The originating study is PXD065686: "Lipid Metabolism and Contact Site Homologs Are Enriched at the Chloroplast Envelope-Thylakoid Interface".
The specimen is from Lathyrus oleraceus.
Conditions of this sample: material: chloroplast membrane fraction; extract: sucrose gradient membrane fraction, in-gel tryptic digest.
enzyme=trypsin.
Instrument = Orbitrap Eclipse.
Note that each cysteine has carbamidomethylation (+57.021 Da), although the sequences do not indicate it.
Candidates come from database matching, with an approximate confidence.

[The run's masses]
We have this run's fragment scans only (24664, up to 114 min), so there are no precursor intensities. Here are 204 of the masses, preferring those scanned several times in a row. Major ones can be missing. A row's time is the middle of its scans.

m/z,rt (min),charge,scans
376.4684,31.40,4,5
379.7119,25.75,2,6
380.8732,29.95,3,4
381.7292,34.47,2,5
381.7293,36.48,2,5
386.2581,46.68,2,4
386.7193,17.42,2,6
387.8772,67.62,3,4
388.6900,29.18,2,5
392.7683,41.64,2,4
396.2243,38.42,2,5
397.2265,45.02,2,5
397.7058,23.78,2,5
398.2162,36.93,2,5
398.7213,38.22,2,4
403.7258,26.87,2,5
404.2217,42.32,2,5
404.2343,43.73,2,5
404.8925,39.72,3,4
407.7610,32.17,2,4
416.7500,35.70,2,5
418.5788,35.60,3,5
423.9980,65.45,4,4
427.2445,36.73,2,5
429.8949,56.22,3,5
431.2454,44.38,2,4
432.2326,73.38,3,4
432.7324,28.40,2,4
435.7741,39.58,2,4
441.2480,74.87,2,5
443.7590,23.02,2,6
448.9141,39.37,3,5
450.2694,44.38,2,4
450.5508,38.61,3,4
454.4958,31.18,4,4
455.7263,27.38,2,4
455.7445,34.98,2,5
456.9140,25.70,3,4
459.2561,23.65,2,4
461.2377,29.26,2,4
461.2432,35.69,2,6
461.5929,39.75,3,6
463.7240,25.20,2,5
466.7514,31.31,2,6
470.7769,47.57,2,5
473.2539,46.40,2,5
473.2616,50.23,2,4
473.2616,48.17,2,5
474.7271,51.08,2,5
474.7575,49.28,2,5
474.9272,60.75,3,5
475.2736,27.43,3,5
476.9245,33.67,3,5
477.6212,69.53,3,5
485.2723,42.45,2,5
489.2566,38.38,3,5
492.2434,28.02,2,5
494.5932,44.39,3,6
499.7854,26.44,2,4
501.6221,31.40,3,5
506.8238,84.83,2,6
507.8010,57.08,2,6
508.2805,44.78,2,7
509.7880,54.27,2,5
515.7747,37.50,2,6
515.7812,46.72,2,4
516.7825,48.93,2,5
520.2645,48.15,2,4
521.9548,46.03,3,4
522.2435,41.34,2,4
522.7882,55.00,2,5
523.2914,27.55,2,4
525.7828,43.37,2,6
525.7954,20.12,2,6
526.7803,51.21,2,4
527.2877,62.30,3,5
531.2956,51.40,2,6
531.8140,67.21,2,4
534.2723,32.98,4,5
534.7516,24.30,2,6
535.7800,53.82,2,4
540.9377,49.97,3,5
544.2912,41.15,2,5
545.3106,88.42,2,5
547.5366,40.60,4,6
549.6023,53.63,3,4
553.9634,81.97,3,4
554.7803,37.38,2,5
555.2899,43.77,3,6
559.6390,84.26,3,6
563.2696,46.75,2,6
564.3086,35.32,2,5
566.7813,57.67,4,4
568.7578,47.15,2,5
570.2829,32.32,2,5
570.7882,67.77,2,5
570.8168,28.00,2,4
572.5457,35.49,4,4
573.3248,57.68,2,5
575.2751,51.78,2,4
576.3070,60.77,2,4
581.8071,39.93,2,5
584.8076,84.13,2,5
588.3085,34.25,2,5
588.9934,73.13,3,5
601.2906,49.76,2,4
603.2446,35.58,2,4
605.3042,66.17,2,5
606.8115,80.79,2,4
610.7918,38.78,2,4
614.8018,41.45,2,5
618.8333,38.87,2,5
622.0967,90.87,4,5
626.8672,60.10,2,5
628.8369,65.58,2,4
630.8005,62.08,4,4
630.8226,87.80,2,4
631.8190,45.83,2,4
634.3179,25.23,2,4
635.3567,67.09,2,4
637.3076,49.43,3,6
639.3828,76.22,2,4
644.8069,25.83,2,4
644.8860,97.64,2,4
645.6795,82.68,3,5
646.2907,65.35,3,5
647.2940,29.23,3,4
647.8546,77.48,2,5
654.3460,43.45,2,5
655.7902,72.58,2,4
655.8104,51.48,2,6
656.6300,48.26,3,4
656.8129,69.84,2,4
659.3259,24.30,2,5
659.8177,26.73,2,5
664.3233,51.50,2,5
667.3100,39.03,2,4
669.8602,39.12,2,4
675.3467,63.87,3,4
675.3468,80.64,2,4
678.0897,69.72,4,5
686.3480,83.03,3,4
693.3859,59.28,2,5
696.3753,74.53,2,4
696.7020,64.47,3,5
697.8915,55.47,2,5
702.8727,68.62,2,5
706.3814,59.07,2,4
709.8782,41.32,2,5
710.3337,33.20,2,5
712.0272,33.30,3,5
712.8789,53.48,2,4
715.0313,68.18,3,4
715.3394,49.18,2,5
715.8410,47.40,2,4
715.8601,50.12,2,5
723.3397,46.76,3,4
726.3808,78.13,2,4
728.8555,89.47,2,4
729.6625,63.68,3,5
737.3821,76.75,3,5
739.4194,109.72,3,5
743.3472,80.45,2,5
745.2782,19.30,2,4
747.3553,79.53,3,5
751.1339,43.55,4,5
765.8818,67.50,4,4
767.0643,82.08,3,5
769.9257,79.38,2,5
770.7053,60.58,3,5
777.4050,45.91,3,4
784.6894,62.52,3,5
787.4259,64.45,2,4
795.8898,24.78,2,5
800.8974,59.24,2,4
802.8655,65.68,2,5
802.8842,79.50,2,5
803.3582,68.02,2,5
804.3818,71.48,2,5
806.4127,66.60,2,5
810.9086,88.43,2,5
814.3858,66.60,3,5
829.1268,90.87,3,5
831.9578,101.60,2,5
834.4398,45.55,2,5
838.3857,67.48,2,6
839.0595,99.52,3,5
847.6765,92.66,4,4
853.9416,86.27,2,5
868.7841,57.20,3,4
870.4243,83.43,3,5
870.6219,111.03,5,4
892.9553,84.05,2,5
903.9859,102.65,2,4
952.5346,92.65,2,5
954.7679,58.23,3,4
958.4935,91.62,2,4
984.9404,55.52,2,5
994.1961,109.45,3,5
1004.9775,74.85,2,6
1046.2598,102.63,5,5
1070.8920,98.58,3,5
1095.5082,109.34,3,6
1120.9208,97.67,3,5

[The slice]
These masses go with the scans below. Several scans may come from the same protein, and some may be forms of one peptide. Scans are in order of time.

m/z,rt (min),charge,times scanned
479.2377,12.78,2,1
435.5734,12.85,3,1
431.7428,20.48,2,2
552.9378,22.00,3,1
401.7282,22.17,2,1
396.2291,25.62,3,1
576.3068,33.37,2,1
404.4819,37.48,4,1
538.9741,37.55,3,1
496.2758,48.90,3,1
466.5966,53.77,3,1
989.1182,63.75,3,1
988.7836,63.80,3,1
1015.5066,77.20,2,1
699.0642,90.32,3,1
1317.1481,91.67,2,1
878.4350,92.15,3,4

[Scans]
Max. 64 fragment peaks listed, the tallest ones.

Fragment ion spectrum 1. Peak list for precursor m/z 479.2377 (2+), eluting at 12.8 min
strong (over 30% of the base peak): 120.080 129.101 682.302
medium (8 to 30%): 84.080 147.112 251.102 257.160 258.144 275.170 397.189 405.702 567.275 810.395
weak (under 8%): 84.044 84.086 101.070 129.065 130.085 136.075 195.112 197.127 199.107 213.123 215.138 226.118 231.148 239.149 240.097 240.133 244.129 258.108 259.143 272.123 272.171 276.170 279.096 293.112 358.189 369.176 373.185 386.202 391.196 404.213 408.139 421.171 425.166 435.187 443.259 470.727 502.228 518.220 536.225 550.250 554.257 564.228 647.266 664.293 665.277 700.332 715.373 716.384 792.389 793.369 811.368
Interpreted peaks:
ion	m/z
y1	147.112
y2	275.170
y3	404.213
y4	567.275
y5	682.302
y6	810.395
y6^2	405.702
b2	276.170
b3	391.196
b4	554.257
y1-H2O	129.101
y1-NH3	130.085
y2-H2O	257.160
y2-NH3	258.144
y3-H2O	386.202
y4-NH3	550.250
y5-H2O	664.293
y5-NH3	665.277
y6-H2O	792.389
y6-NH3	793.369
y6-NH3^2	397.189
b2-NH3	259.143
b3-H2O	373.185
precursor-NH3^2	470.727
internal-EQ-H2O	240.097
internal-KD	244.129
internal-DY-CO	251.102
internal-EQ	258.108
internal-DY	279.096
internal-YE	293.112
internal-DYE	408.139
internal-YEQ	421.171
imm(E-H2O)	84.044
imm(K-NH3)	84.080
imm(Q)	101.070
imm(F)	120.080
imm(Y)	136.075
Putative peptide: FKDYEQK (secure, 99%)
Source protein: Uncharacterized protein (KIW84_074098, A0A9D4VSV0)

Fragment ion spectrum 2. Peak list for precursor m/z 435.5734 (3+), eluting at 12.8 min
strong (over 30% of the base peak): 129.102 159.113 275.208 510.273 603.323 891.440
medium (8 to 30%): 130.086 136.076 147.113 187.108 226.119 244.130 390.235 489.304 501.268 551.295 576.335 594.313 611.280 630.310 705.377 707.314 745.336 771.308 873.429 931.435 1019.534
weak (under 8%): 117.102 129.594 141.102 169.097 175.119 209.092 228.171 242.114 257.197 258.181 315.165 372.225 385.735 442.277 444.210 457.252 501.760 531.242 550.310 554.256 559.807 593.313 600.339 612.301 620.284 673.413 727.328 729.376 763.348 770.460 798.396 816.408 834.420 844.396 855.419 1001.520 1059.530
Interpreted peaks:
ion	m/z
y1	147.113
y2	275.208
y3	390.235
y4	489.304
y5	576.335
y6	705.377
y7	834.420
y8	891.440
y9	1019.534
y9^2	510.273
y10^2	559.807
y11^2	603.323
b2	187.108
b6	600.339
b7	729.376
b8	816.408
y1-H2O	129.102
y1-NH3	130.086
y2-H2O	257.197
y2-NH3^2	129.594
y3-H2O	372.225
y8-H2O	873.429
y9-H2O	1001.520
y9-H2O^2	501.268
y9-NH3^2	501.760
y10-NH3^2	551.295
y11-H2O^2	594.313
b2-H2O	169.097
b8-H2O	798.396
a2	159.113
a3	258.181
internal-VK	228.171
internal-DK	244.130
internal-KGE	315.165
internal-KGEE	444.210
Putative peptide: VSVKGEESVDKK (secure, 99%)
Source protein: Uncharacterized protein (KIW84_074098, A0A9D4VSV0)

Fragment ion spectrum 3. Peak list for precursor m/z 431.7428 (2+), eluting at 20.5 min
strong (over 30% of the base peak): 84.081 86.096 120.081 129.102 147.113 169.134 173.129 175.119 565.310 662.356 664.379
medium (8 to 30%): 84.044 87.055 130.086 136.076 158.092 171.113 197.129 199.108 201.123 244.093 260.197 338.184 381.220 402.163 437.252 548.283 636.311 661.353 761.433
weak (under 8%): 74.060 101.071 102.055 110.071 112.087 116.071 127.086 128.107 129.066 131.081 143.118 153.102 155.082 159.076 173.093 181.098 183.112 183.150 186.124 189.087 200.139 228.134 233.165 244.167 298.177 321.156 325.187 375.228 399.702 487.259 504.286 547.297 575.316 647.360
Interpreted peaks:
ion	m/z
y1	175.119
y2	338.184
y3	437.252
y4	565.310
y5	664.379
y6	761.433
y6^2	381.220
b2	199.108
b3	298.177
y1-NH3	158.092
y2-NH3	321.156
y4-H2O	547.297
y4-NH3	548.283
b2-H2O	181.098
a1	74.060
a2	171.113
internal-PVQ	325.187
imm(Q-NH3)	84.044
imm(Q)	101.071
imm(R-NH3)	112.087
imm(Y)	136.076
Putative peptide: TPVQVYR (secure, 99%)
Source protein: Beta-amylase (KIW84_015044, A0A9D5GZU6)

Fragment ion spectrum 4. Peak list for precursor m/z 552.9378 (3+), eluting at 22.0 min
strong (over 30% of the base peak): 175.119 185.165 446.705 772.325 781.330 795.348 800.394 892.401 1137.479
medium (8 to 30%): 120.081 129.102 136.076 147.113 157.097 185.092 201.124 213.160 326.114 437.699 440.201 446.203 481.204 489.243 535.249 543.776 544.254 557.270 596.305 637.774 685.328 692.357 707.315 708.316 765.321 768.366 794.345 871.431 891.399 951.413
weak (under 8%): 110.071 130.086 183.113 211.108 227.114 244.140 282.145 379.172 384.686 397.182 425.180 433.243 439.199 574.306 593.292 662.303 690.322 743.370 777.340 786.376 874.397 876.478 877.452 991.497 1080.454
Interpreted peaks:
ion	m/z
y1	147.113
y4	433.243
y5	596.305
y6	743.370
y7	800.394
y8	871.431
b2	244.140
b5	557.270
b6	685.328
b7	786.376
y1-H2O	129.102
y1-NH3	130.086
y2-NH3	201.124
b2-NH3	227.114
b7-H2O	768.366
b7-H2O^2	384.686
imm(F)	120.081
imm(Y)	136.076
Putative peptide: SRPSEQTAGFYNTAK (secure, 99%)
Source protein: Beta-amylase (KIW84_015044, A0A9D5GZU6)

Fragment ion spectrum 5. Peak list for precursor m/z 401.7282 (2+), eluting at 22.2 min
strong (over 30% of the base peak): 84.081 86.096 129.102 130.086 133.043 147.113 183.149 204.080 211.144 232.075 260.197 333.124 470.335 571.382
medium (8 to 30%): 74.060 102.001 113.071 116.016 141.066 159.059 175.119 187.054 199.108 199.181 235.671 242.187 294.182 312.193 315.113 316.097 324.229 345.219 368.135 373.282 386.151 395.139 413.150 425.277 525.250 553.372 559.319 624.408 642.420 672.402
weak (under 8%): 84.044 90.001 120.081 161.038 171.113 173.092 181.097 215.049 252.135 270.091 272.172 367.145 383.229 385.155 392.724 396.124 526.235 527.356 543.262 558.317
Interpreted peaks:
ion	m/z
y1	147.113
y2	260.197
y3	373.282
y4	470.335
y4^2	235.671
y5	571.382
y6	642.420
b2	232.075
b3	333.124
b5	543.262
y1-H2O	129.102
y1-NH3	130.086
y2-H2O	242.187
y5-H2O	553.372
y6-H2O	624.408
b3-H2O	315.113
b5-H2O	525.250
a1	133.043
a2	204.080
precursor-H2O^2	392.724
internal-TP-CO	171.113
internal-AT	173.092
internal-TP-H2O	181.097
internal-PI-CO	183.149
internal-TP	199.108
internal-PI	211.144
internal-TPI-H2O	294.182
internal-TPI	312.193
internal-PIL	324.229
internal-ATPI	383.229
internal-TPIL	425.277
imm(T)	74.060
imm(K-NH3)	84.081
imm(L/I)	86.096
Putative peptide: CATPILK (secure, 99%)
Source protein: Thylakoid membrane protein slr0575 (KIW84_011567, A0A9D5BFD0)

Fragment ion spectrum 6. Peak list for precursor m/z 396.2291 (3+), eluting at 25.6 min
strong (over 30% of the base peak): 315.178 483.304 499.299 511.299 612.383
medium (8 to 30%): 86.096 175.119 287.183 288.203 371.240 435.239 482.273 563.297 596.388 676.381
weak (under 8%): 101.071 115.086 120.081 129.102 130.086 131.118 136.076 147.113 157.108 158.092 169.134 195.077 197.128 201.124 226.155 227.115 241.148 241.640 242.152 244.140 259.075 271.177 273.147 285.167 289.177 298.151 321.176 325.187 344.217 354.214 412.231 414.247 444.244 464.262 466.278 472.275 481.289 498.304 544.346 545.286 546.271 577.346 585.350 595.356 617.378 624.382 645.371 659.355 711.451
Interpreted peaks:
ion	m/z
y1	175.119
y2	288.203
y3	435.239
y4	563.297
y5	676.381
y8^2	472.275
b2	244.140
b3	315.178
b3^2	158.092
b4	412.231
b5	511.299
b6	624.382
y1-H2O	157.108
y2-NH3	271.177
y3-CH4SO	371.240
y4-CH4SO	499.299
y4-H2O	545.286
y4-NH3	546.271
y5-CH4SO	612.383
y5-NH3	659.355
y6-CH4SO	711.451
b2-NH3	227.115
b3-NH3	298.151
a3	287.183
a5	483.304
a6	596.388
internal-PV-CO	169.134
internal-PV	197.128
internal-LQ	242.152
imm(L/I)	86.096
imm(Q)	101.071
Putative peptide: RSAPVLQM(+15.99)IR (secure, 99%)
Source protein: Thylakoid membrane protein slr0575 (KIW84_011567, A0A9D5BFD0)

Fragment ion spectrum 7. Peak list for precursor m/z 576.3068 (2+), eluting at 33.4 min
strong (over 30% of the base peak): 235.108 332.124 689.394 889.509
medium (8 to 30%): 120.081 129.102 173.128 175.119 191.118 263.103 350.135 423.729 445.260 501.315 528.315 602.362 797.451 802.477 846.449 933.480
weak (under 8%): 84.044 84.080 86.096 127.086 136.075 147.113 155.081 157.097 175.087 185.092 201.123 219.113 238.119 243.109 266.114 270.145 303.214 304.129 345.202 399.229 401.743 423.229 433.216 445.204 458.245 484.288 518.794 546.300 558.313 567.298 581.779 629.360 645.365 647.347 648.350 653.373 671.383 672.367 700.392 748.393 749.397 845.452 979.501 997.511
Interpreted peaks:
ion	m/z
y1	175.119
y2	303.214
y4	501.315
y5	602.362
y6	689.394
y6^2	345.202
y7	802.477
y7^2	401.743
y8	889.509
y8^2	445.260
y9^2	518.794
b2	263.103
b3	350.135
y4-NH3	484.288
y6-H2O	671.383
y6-NH3	672.367
b3-H2O	332.124
b4-H2O	445.204
a2	235.108
precursor-H2O^2	567.298
internal-SI-CO	173.128
internal-SI	201.123
imm(K-NH3)	84.080
imm(L/I)	86.096
imm(F)	120.081
Putative peptide: DFSISTPTKR (secure, 99%)
Source protein: Uncharacterized protein (KIW84_074098, A0A9D4VSV0)

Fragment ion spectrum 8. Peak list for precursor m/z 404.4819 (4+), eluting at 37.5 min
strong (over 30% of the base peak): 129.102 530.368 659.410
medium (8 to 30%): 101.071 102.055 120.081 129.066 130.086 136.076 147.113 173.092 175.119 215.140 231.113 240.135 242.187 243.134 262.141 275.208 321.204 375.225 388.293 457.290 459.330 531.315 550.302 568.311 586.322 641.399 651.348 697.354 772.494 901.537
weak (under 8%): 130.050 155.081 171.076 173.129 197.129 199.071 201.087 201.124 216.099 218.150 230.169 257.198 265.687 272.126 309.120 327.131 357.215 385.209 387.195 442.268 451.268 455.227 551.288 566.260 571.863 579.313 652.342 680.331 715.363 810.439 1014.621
Interpreted peaks:
ion	m/z
y1	147.113
y2	275.208
y3	388.293
y4	459.330
y4^2	230.169
y5	530.368
y5^2	265.687
y6	659.410
y7	772.494
y8	901.537
y8^2	451.268
y9	1014.621
y10^2	571.863
b2	129.066
y1-H2O	129.102
y1-NH3	130.086
y2-H2O	257.198
y6-H2O	641.399
y6-H2O^2	321.204
y8-H2O^2	442.268
b4-H2O	327.131
b7-NH3	697.354
a2	101.071
internal-AE-CO	173.092
internal-AE	201.087
internal-LE-CO	215.140
internal-SQ	216.099
internal-KL	242.187
internal-LE	243.134
internal-EAA	272.126
internal-LEAA	385.209
imm(E)	102.055
Putative peptide: GAESQKLELEAALKK (secure, 99%)
Source protein: Uncharacterized protein (KIW84_074098, A0A9D4VSV0)

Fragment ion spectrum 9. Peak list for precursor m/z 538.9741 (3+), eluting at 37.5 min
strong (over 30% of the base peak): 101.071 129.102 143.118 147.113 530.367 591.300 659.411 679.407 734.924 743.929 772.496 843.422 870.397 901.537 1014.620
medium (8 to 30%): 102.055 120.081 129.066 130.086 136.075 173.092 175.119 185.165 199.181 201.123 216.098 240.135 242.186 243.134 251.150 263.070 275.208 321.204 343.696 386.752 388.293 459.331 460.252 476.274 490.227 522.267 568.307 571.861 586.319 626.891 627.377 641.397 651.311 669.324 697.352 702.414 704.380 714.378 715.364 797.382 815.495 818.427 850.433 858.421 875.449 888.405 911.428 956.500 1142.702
The same neutral mass as scan 8, in a different charge state and at about the same time. The peaks in common include scan 8's y3, y4, y5, y6, y7, y8, y9 and y10^2.
Interpreted peaks:
ion	m/z
y1	147.113
y2	275.208
y3	388.293
y4	459.331
y5	530.367
y6	659.411
y7	772.496
y7^2	386.752
y8	901.537
y9	1014.620
y10	1142.702
y10^2	571.861
y12^2	679.407
y13^2	743.929
b2	129.066
b7	714.378
b8	843.422
b9	956.500
y1-H2O	129.102
y1-NH3	130.086
y6-H2O	641.397
y6-H2O^2	321.204
y11-H2O^2	626.891
y11-NH3^2	627.377
y13-H2O^2	734.924
b7-NH3	697.352
a2	101.071
internal-SQ	216.098
internal-KL	242.186
internal-LE	243.134
imm(E)	102.055
Putative peptide: GAESQKLELEAALKK (secure, 99%)
Source protein: Uncharacterized protein (KIW84_074098, A0A9D4VSV0)

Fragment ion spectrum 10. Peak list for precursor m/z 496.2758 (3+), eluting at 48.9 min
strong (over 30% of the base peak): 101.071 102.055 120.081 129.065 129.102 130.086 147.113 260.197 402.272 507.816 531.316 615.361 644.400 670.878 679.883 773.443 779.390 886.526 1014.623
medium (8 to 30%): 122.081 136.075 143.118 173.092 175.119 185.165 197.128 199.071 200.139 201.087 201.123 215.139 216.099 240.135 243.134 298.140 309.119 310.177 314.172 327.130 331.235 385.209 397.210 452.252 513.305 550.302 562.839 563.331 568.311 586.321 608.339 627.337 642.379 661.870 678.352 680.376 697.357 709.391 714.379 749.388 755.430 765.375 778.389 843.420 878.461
Against scan 8, this peptide measures about 128.09 Da lighter. The peaks in common include scan 8's b2 and y1. Moved by the same mass: scan 8's y3 to 260.197 (y2 here), y4 to 331.235 (y3 here), y5 to 402.272 (y4 here), y6 to 531.316 (y5 here), y7 to 644.400 (y6 here).
Interpreted peaks:
ion	m/z
y1	147.113
y2	260.197
y3	331.235
y4	402.272
y5	531.316
y6	644.400
y7	773.443
y8	886.526
y9	1014.623
y9^2	507.816
y11^2	615.361
y12^2	679.883
b2	129.065
b7	714.379
b8	843.420
y1-H2O	129.102
y1-NH3	130.086
y5-H2O	513.305
y7-H2O	755.430
y10-H2O^2	562.839
y10-NH3^2	563.331
y12-H2O^2	670.878
b4-H2O	327.130
b7-NH3	697.357
a2	101.071
internal-AE-CO	173.092
internal-AE	201.087
internal-LE-CO	215.139
internal-SQ	216.099
internal-LE	243.134
internal-LEA	314.172
internal-LEAA	385.209
imm(E)	102.055
Putative peptide: GAESQKLELEAALK (secure, 99%)
Source protein: Uncharacterized protein (KIW84_074098, A0A9D4VSV0)

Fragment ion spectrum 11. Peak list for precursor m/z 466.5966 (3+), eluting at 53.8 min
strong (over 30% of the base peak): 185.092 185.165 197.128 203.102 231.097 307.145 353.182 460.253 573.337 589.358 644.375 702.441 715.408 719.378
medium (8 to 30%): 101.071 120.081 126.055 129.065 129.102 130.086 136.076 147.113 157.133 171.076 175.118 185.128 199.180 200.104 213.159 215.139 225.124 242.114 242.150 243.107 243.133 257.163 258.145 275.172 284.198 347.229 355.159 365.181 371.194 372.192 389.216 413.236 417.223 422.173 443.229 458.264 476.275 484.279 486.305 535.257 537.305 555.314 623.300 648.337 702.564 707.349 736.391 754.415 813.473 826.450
Interpreted peaks:
ion	m/z
y1	147.113
y2	275.172
y3	389.216
y4	460.253
y5	573.337
y6	644.375
y7	715.408
b2	243.133
b3	371.194
b4	484.279
b5	555.314
b7	754.415
y1-H2O	129.102
y1-NH3	130.086
y2-H2O	257.163
y2-NH3	258.145
y3-NH3	372.192
y4-NH3	443.229
y8-NH3	826.450
b2-H2O	225.124
b3-H2O	353.182
b5-H2O	537.305
a2	215.139
imm(Q)	101.071
Putative peptide: ELQLAQAAIANQK (secure, 99%)
Source protein: Uncharacterized protein (KIW84_074098, A0A9D4VSV0)

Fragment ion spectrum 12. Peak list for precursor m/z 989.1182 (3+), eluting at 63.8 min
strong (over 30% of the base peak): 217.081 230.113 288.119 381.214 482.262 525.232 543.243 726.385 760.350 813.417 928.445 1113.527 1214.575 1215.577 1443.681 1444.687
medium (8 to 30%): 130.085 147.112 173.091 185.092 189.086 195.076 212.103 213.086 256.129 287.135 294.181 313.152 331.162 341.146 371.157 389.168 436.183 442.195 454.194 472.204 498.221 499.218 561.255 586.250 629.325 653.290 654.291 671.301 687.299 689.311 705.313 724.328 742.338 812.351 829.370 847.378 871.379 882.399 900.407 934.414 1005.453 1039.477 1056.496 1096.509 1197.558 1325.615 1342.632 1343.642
Interpreted peaks:
ion	m/z
y1	147.112
y2	294.181
y3	381.214
y4	482.262
y5	629.325
y6	726.385
y7	813.417
y8	928.445
y9	1056.496
y10	1113.527
y11	1214.575
y12	1342.632
y13	1443.681
b2	217.081
b3	288.119
b4	389.168
b6	561.255
b7	689.311
b8	760.350
b9	847.378
b11	1005.453
y1-NH3	130.085
y9-NH3	1039.477
y10-NH3	1096.509
y11-NH3	1197.558
y12-NH3	1325.615
b4-H2O	371.157
b5-H2O	472.204
b6-H2O	543.243
b7-H2O	671.301
b8-H2O	742.338
b9-H2O	829.370
b10-H2O	900.407
a2	189.086
internal-AT	173.091
internal-SP	185.092
internal-TQ-H2O	212.103
internal-TQ	230.113
internal-QAS	287.135
internal-TQT-H2O	313.152
internal-TQT	331.162
y11+i	1215.577
y12+i	1343.642
y13+i	1444.687
Putative peptide: SEATTAQASASSAETQTQTGQDSPFTSFK via the M+1 peak (secure, 99%)
Source protein: Uncharacterized protein (KIW84_074098, A0A9D4VSV0)

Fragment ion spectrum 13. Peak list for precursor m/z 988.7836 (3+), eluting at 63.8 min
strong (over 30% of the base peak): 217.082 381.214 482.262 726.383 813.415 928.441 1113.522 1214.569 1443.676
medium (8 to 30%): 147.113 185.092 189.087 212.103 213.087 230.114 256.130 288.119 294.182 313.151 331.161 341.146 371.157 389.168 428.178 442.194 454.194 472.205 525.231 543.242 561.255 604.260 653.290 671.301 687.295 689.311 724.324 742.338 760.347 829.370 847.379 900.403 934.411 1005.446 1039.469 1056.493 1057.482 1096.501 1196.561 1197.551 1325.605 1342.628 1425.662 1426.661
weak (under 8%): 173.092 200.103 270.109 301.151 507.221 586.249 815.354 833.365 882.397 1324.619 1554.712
Interpreted peaks:
ion	m/z
y1	147.113
y2	294.182
y3	381.214
y4	482.262
y6	726.383
y7	813.415
y8	928.441
y9	1056.493
y10	1113.522
y11	1214.569
y12	1342.628
y13	1443.676
b2	217.082
b3	288.119
b4	389.168
b6	561.255
b7	689.311
b8	760.347
b9	847.379
b11	1005.446
y9-NH3	1039.469
y10-NH3	1096.501
y11-H2O	1196.561
y11-NH3	1197.551
y12-H2O	1324.619
y12-NH3	1325.605
y13-H2O	1425.662
y13-NH3	1426.661
y14-NH3	1554.712
b3-H2O	270.109
b4-H2O	371.157
b5-H2O	472.205
b6-H2O	543.242
b7-H2O	671.301
b8-H2O	742.338
b9-H2O	829.370
b10-H2O	900.403
a2	189.087
internal-AT	173.092
internal-SP	185.092
internal-AQ	200.103
internal-TQ-H2O	212.103
internal-TQ	230.114
internal-TAQ	301.151
internal-TQT-H2O	313.151
internal-TQT	331.161
internal-QDSP	428.178
Putative peptide: SEATTAQASASSAETQTQTGQDSPFTSFK (secure, 99%)
Source protein: Uncharacterized protein (KIW84_074098, A0A9D4VSV0)

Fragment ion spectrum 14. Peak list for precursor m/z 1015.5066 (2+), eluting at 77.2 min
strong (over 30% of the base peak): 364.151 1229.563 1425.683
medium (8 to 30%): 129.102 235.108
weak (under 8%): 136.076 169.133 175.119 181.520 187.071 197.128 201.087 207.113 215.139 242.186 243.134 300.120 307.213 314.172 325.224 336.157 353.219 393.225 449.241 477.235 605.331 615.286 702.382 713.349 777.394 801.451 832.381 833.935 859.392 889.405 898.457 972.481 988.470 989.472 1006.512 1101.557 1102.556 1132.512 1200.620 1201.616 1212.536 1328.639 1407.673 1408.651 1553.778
Interpreted peaks:
ion	m/z
y1	175.119
y3	393.225
y7	859.392
y8	972.481
y9	1132.512
y10	1229.563
y10^2	615.286
y11	1328.639
y12	1425.683
y12^2	713.349
y13	1553.778
y13^2	777.394
y14^2	833.935
y15^2	898.457
b2	235.108
b3	364.151
b4	477.235
b5	605.331
b6	702.382
b7	801.451
y10-NH3	1212.536
y12-H2O	1407.673
y12-NH3	1408.651
a2	207.113
a3	336.157
a4	449.241
precursor-H2O^2	1006.512
internal-PV-CO	169.133
internal-DA	187.071
internal-PV	197.128
internal-AE	201.087
internal-LT	215.139
internal-LK	242.186
internal-EL	243.134
internal-AEL	314.172
internal-KPV	325.224
imm(Y)	136.076
Putative peptide: YAELKPVPCLTYSDAFR (secure, 99%)
Source protein: Thylakoid membrane protein slr0575 (KIW84_011567, A0A9D5BFD0)

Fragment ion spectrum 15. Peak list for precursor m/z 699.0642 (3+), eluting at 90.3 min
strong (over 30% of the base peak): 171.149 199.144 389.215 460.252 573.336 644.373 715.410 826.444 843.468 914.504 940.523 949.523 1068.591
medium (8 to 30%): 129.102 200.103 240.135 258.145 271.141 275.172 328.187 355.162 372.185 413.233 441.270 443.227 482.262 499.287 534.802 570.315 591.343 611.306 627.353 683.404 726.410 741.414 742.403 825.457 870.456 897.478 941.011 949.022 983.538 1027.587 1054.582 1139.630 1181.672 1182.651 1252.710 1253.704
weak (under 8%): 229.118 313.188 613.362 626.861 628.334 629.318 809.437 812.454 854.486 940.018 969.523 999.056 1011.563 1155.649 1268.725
Compared with scan 11, this peptide measures about 697.40 Da heavier. Shared peaks include scan 11's y2, y3, y4, y5, y6 and y7. Shifted by that mass: that scan's b3 to 1068.591 (b9 here), b4 to 1181.672 (b10 here), b5 to 1252.710 (b11 here).
Interpreted peaks:
ion	m/z
y2	275.172
y3	389.215
y4	460.252
y5	573.336
y6	644.373
y7	715.410
y8	843.468
y9	914.504
y10	1027.587
y11	1155.649
y12	1268.725
y17^2	949.022
b2	199.144
b3	328.187
b4	441.270
b5	570.315
b9	1068.591
b9^2	534.802
b10	1181.672
b10^2	591.343
b11	1252.710
b11^2	626.861
b13^2	726.410
y1-H2O	129.102
y2-NH3	258.145
y3-NH3	372.185
y4-NH3	443.227
y6-NH3	627.353
y8-NH3	826.444
y9-NH3	897.478
y17-H2O^2	940.018
b7-H2O	809.437
a2	171.149
internal-AQ	200.103
internal-VE	229.118
internal-AQA	271.141
internal-QLA	313.188
internal-KELQ	499.287
y17^2+i	949.523
b11+i	1253.704
Putative peptide: VVELEKELQLAQAAIANQK (secure, 99%)
Source protein: Uncharacterized protein (KIW84_074098, A0A9D4VSV0)

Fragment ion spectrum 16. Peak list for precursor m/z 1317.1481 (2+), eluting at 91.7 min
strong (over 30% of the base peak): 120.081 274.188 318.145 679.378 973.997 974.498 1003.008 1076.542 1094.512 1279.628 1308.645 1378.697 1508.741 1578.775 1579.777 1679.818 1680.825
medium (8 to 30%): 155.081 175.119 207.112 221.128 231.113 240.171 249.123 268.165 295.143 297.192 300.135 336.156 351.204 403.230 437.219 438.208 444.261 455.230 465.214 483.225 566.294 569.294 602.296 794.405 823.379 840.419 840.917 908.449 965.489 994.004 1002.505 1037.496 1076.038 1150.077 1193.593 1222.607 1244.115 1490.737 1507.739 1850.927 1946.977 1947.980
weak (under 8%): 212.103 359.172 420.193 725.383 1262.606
Interpreted peaks:
ion	m/z
y1	175.119
y2	274.188
y3	403.230
y4	566.294
y5	679.378
y6	794.405
y7	908.449
y8	1037.496
y9	1094.512
y10	1222.607
y11	1279.628
y12	1378.697
y13	1507.739
y14	1578.775
y15	1679.818
y15^2	840.419
y18	1946.977
y18^2	973.997
y19^2	1002.505
y20^2	1076.038
b2	249.123
b3	336.156
b4	483.225
y11-NH3	1262.606
y18-NH3^2	965.489
b2-H2O	231.113
b3-H2O	318.145
b4-H2O	465.214
b8-H2O	823.379
b16-NH3	1579.777
a2	221.128
a4	455.230
precursor-NH3^2	1308.645
internal-GP	155.081
internal-GPG	212.103
internal-PGI	268.165
internal-FF	295.143
internal-FGPG	359.172
internal-PGITAE	569.294
imm(F)	120.081
y15^2+i	840.917
y13+i	1508.741
y15+i	1680.825
y18+i	1947.980
Putative peptide: FTSFFGPGITAEVGKGENDLYEVR (secure, 99%)
Source protein: Thylakoid membrane protein slr0575 (KIW84_011567, A0A9D5BFD0)

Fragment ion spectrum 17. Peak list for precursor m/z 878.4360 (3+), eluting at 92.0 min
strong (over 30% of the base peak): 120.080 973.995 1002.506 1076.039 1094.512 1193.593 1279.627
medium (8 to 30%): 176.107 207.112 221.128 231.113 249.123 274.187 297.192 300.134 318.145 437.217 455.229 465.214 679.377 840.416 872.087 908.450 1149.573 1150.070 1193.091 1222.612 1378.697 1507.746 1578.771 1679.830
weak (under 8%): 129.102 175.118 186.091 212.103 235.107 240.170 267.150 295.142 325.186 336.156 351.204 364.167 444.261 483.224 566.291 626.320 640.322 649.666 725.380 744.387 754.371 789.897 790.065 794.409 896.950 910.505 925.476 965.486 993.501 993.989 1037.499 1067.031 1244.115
Same neutral mass as scan 16, at another charge and at about the same time. The peaks in common include scan 16's y12, y13, y14, y15, y15^2, y18^2, y19^2 and y20^2.
Interpreted peaks:
ion	m/z
y1	175.118
y2	274.187
y4	566.291
y5	679.377
y6	794.409
y7	908.450
y8	1037.499
y9	1094.512
y10	1222.612
y11	1279.627
y11^2	640.322
y12	1378.697
y13	1507.746
y13^2	754.371
y14	1578.771
y14^2	789.897
y15	1679.830
y15^2	840.416
y16^2	896.950
y17^2	925.476
y18^2	973.995
y19^2	1002.506
y20^2	1076.039
y21^2	1149.573
y22^2	1193.091
b2	249.123
b3	336.156
b4	483.224
y18-NH3^2	965.486
y19-H2O^2	993.501
y19-NH3^2	993.989
y20-H2O^2	1067.031
b2-H2O	231.113
b3-H2O	318.145
b4-H2O	465.214
a2	221.128
a4	455.229
internal-SF-CO	207.112
internal-GPG	212.103
internal-SF	235.107
internal-FF-CO	267.150
internal-FF	295.142
internal-GPGI	325.186
imm(F)	120.080
y21^2+i	1150.070
y22^2+i	1193.593
Putative peptide: FTSFFGPGITAEVGKGENDLYEVR (secure, 99%)
Source protein: Thylakoid membrane protein slr0575 (KIW84_011567, A0A9D5BFD0)

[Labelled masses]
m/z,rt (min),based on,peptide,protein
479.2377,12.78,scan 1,FKDYEQK,Uncharacterized protein (A0A9D4VSV0)
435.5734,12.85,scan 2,VSVKGEESVDKK,Uncharacterized protein (A0A9D4VSV0)
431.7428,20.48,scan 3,TPVQVYR,Beta-amylase (A0A9D5GZU6)
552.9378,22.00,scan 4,SRPSEQTAGFYNTAK,Beta-amylase (A0A9D5GZU6)
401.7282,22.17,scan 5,CATPILK,Thylakoid membrane protein slr0575 (A0A9D5BFD0)
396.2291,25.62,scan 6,RSAPVLQM(+15.99)IR,Thylakoid membrane protein slr0575 (A0A9D5BFD0)
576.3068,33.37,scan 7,DFSISTPTKR,Uncharacterized protein (A0A9D4VSV0)
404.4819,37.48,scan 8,GAESQKLELEAALKK,Uncharacterized protein (A0A9D4VSV0)
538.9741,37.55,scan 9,GAESQKLELEAALKK,Uncharacterized protein (A0A9D4VSV0)
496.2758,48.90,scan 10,GAESQKLELEAALK,Uncharacterized protein (A0A9D4VSV0)
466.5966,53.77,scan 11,ELQLAQAAIANQK,Uncharacterized protein (A0A9D4VSV0)
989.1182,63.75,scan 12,SEATTAQASASSAETQTQTGQDSPFTSFK via the M+1 peak,Uncharacterized protein (A0A9D4VSV0)
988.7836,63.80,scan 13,SEATTAQASASSAETQTQTGQDSPFTSFK,Uncharacterized protein (A0A9D4VSV0)
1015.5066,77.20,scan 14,YAELKPVPCLTYSDAFR,Thylakoid membrane protein slr0575 (A0A9D5BFD0)
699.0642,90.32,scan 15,VVELEKELQLAQAAIANQK,Uncharacterized protein (A0A9D4VSV0)
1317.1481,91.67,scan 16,FTSFFGPGITAEVGKGENDLYEVR,Thylakoid membrane protein slr0575 (A0A9D5BFD0)
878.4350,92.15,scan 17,FTSFFGPGITAEVGKGENDLYEVR,Thylakoid membrane protein slr0575 (A0A9D5BFD0)

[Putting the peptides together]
- Scans 1, 2, 7, 8, 9, 10, 11, 12, 13 and 15: 8 peptides of Uncharacterized protein (KIW84_074098, A0A9D4VSV0). These scans cover residues 1194-1200, 1211-1244, 1277-1288, 1297-1306 and 1312-1340 of its 1360 residues.
- Scans 3 and 4: 2 peptides of Beta-amylase (KIW84_015044, A0A9D5GZU6). These scans cover residues 220-226 and 380-394 of its 539 residues.
- Scans 5, 6, 14, 16 and 17: 4 peptides of Thylakoid membrane protein slr0575 (KIW84_011567, A0A9D5BFD0). These scans cover residues 183-199, 204-210, 246-255 and 287-310 of its 322 residues.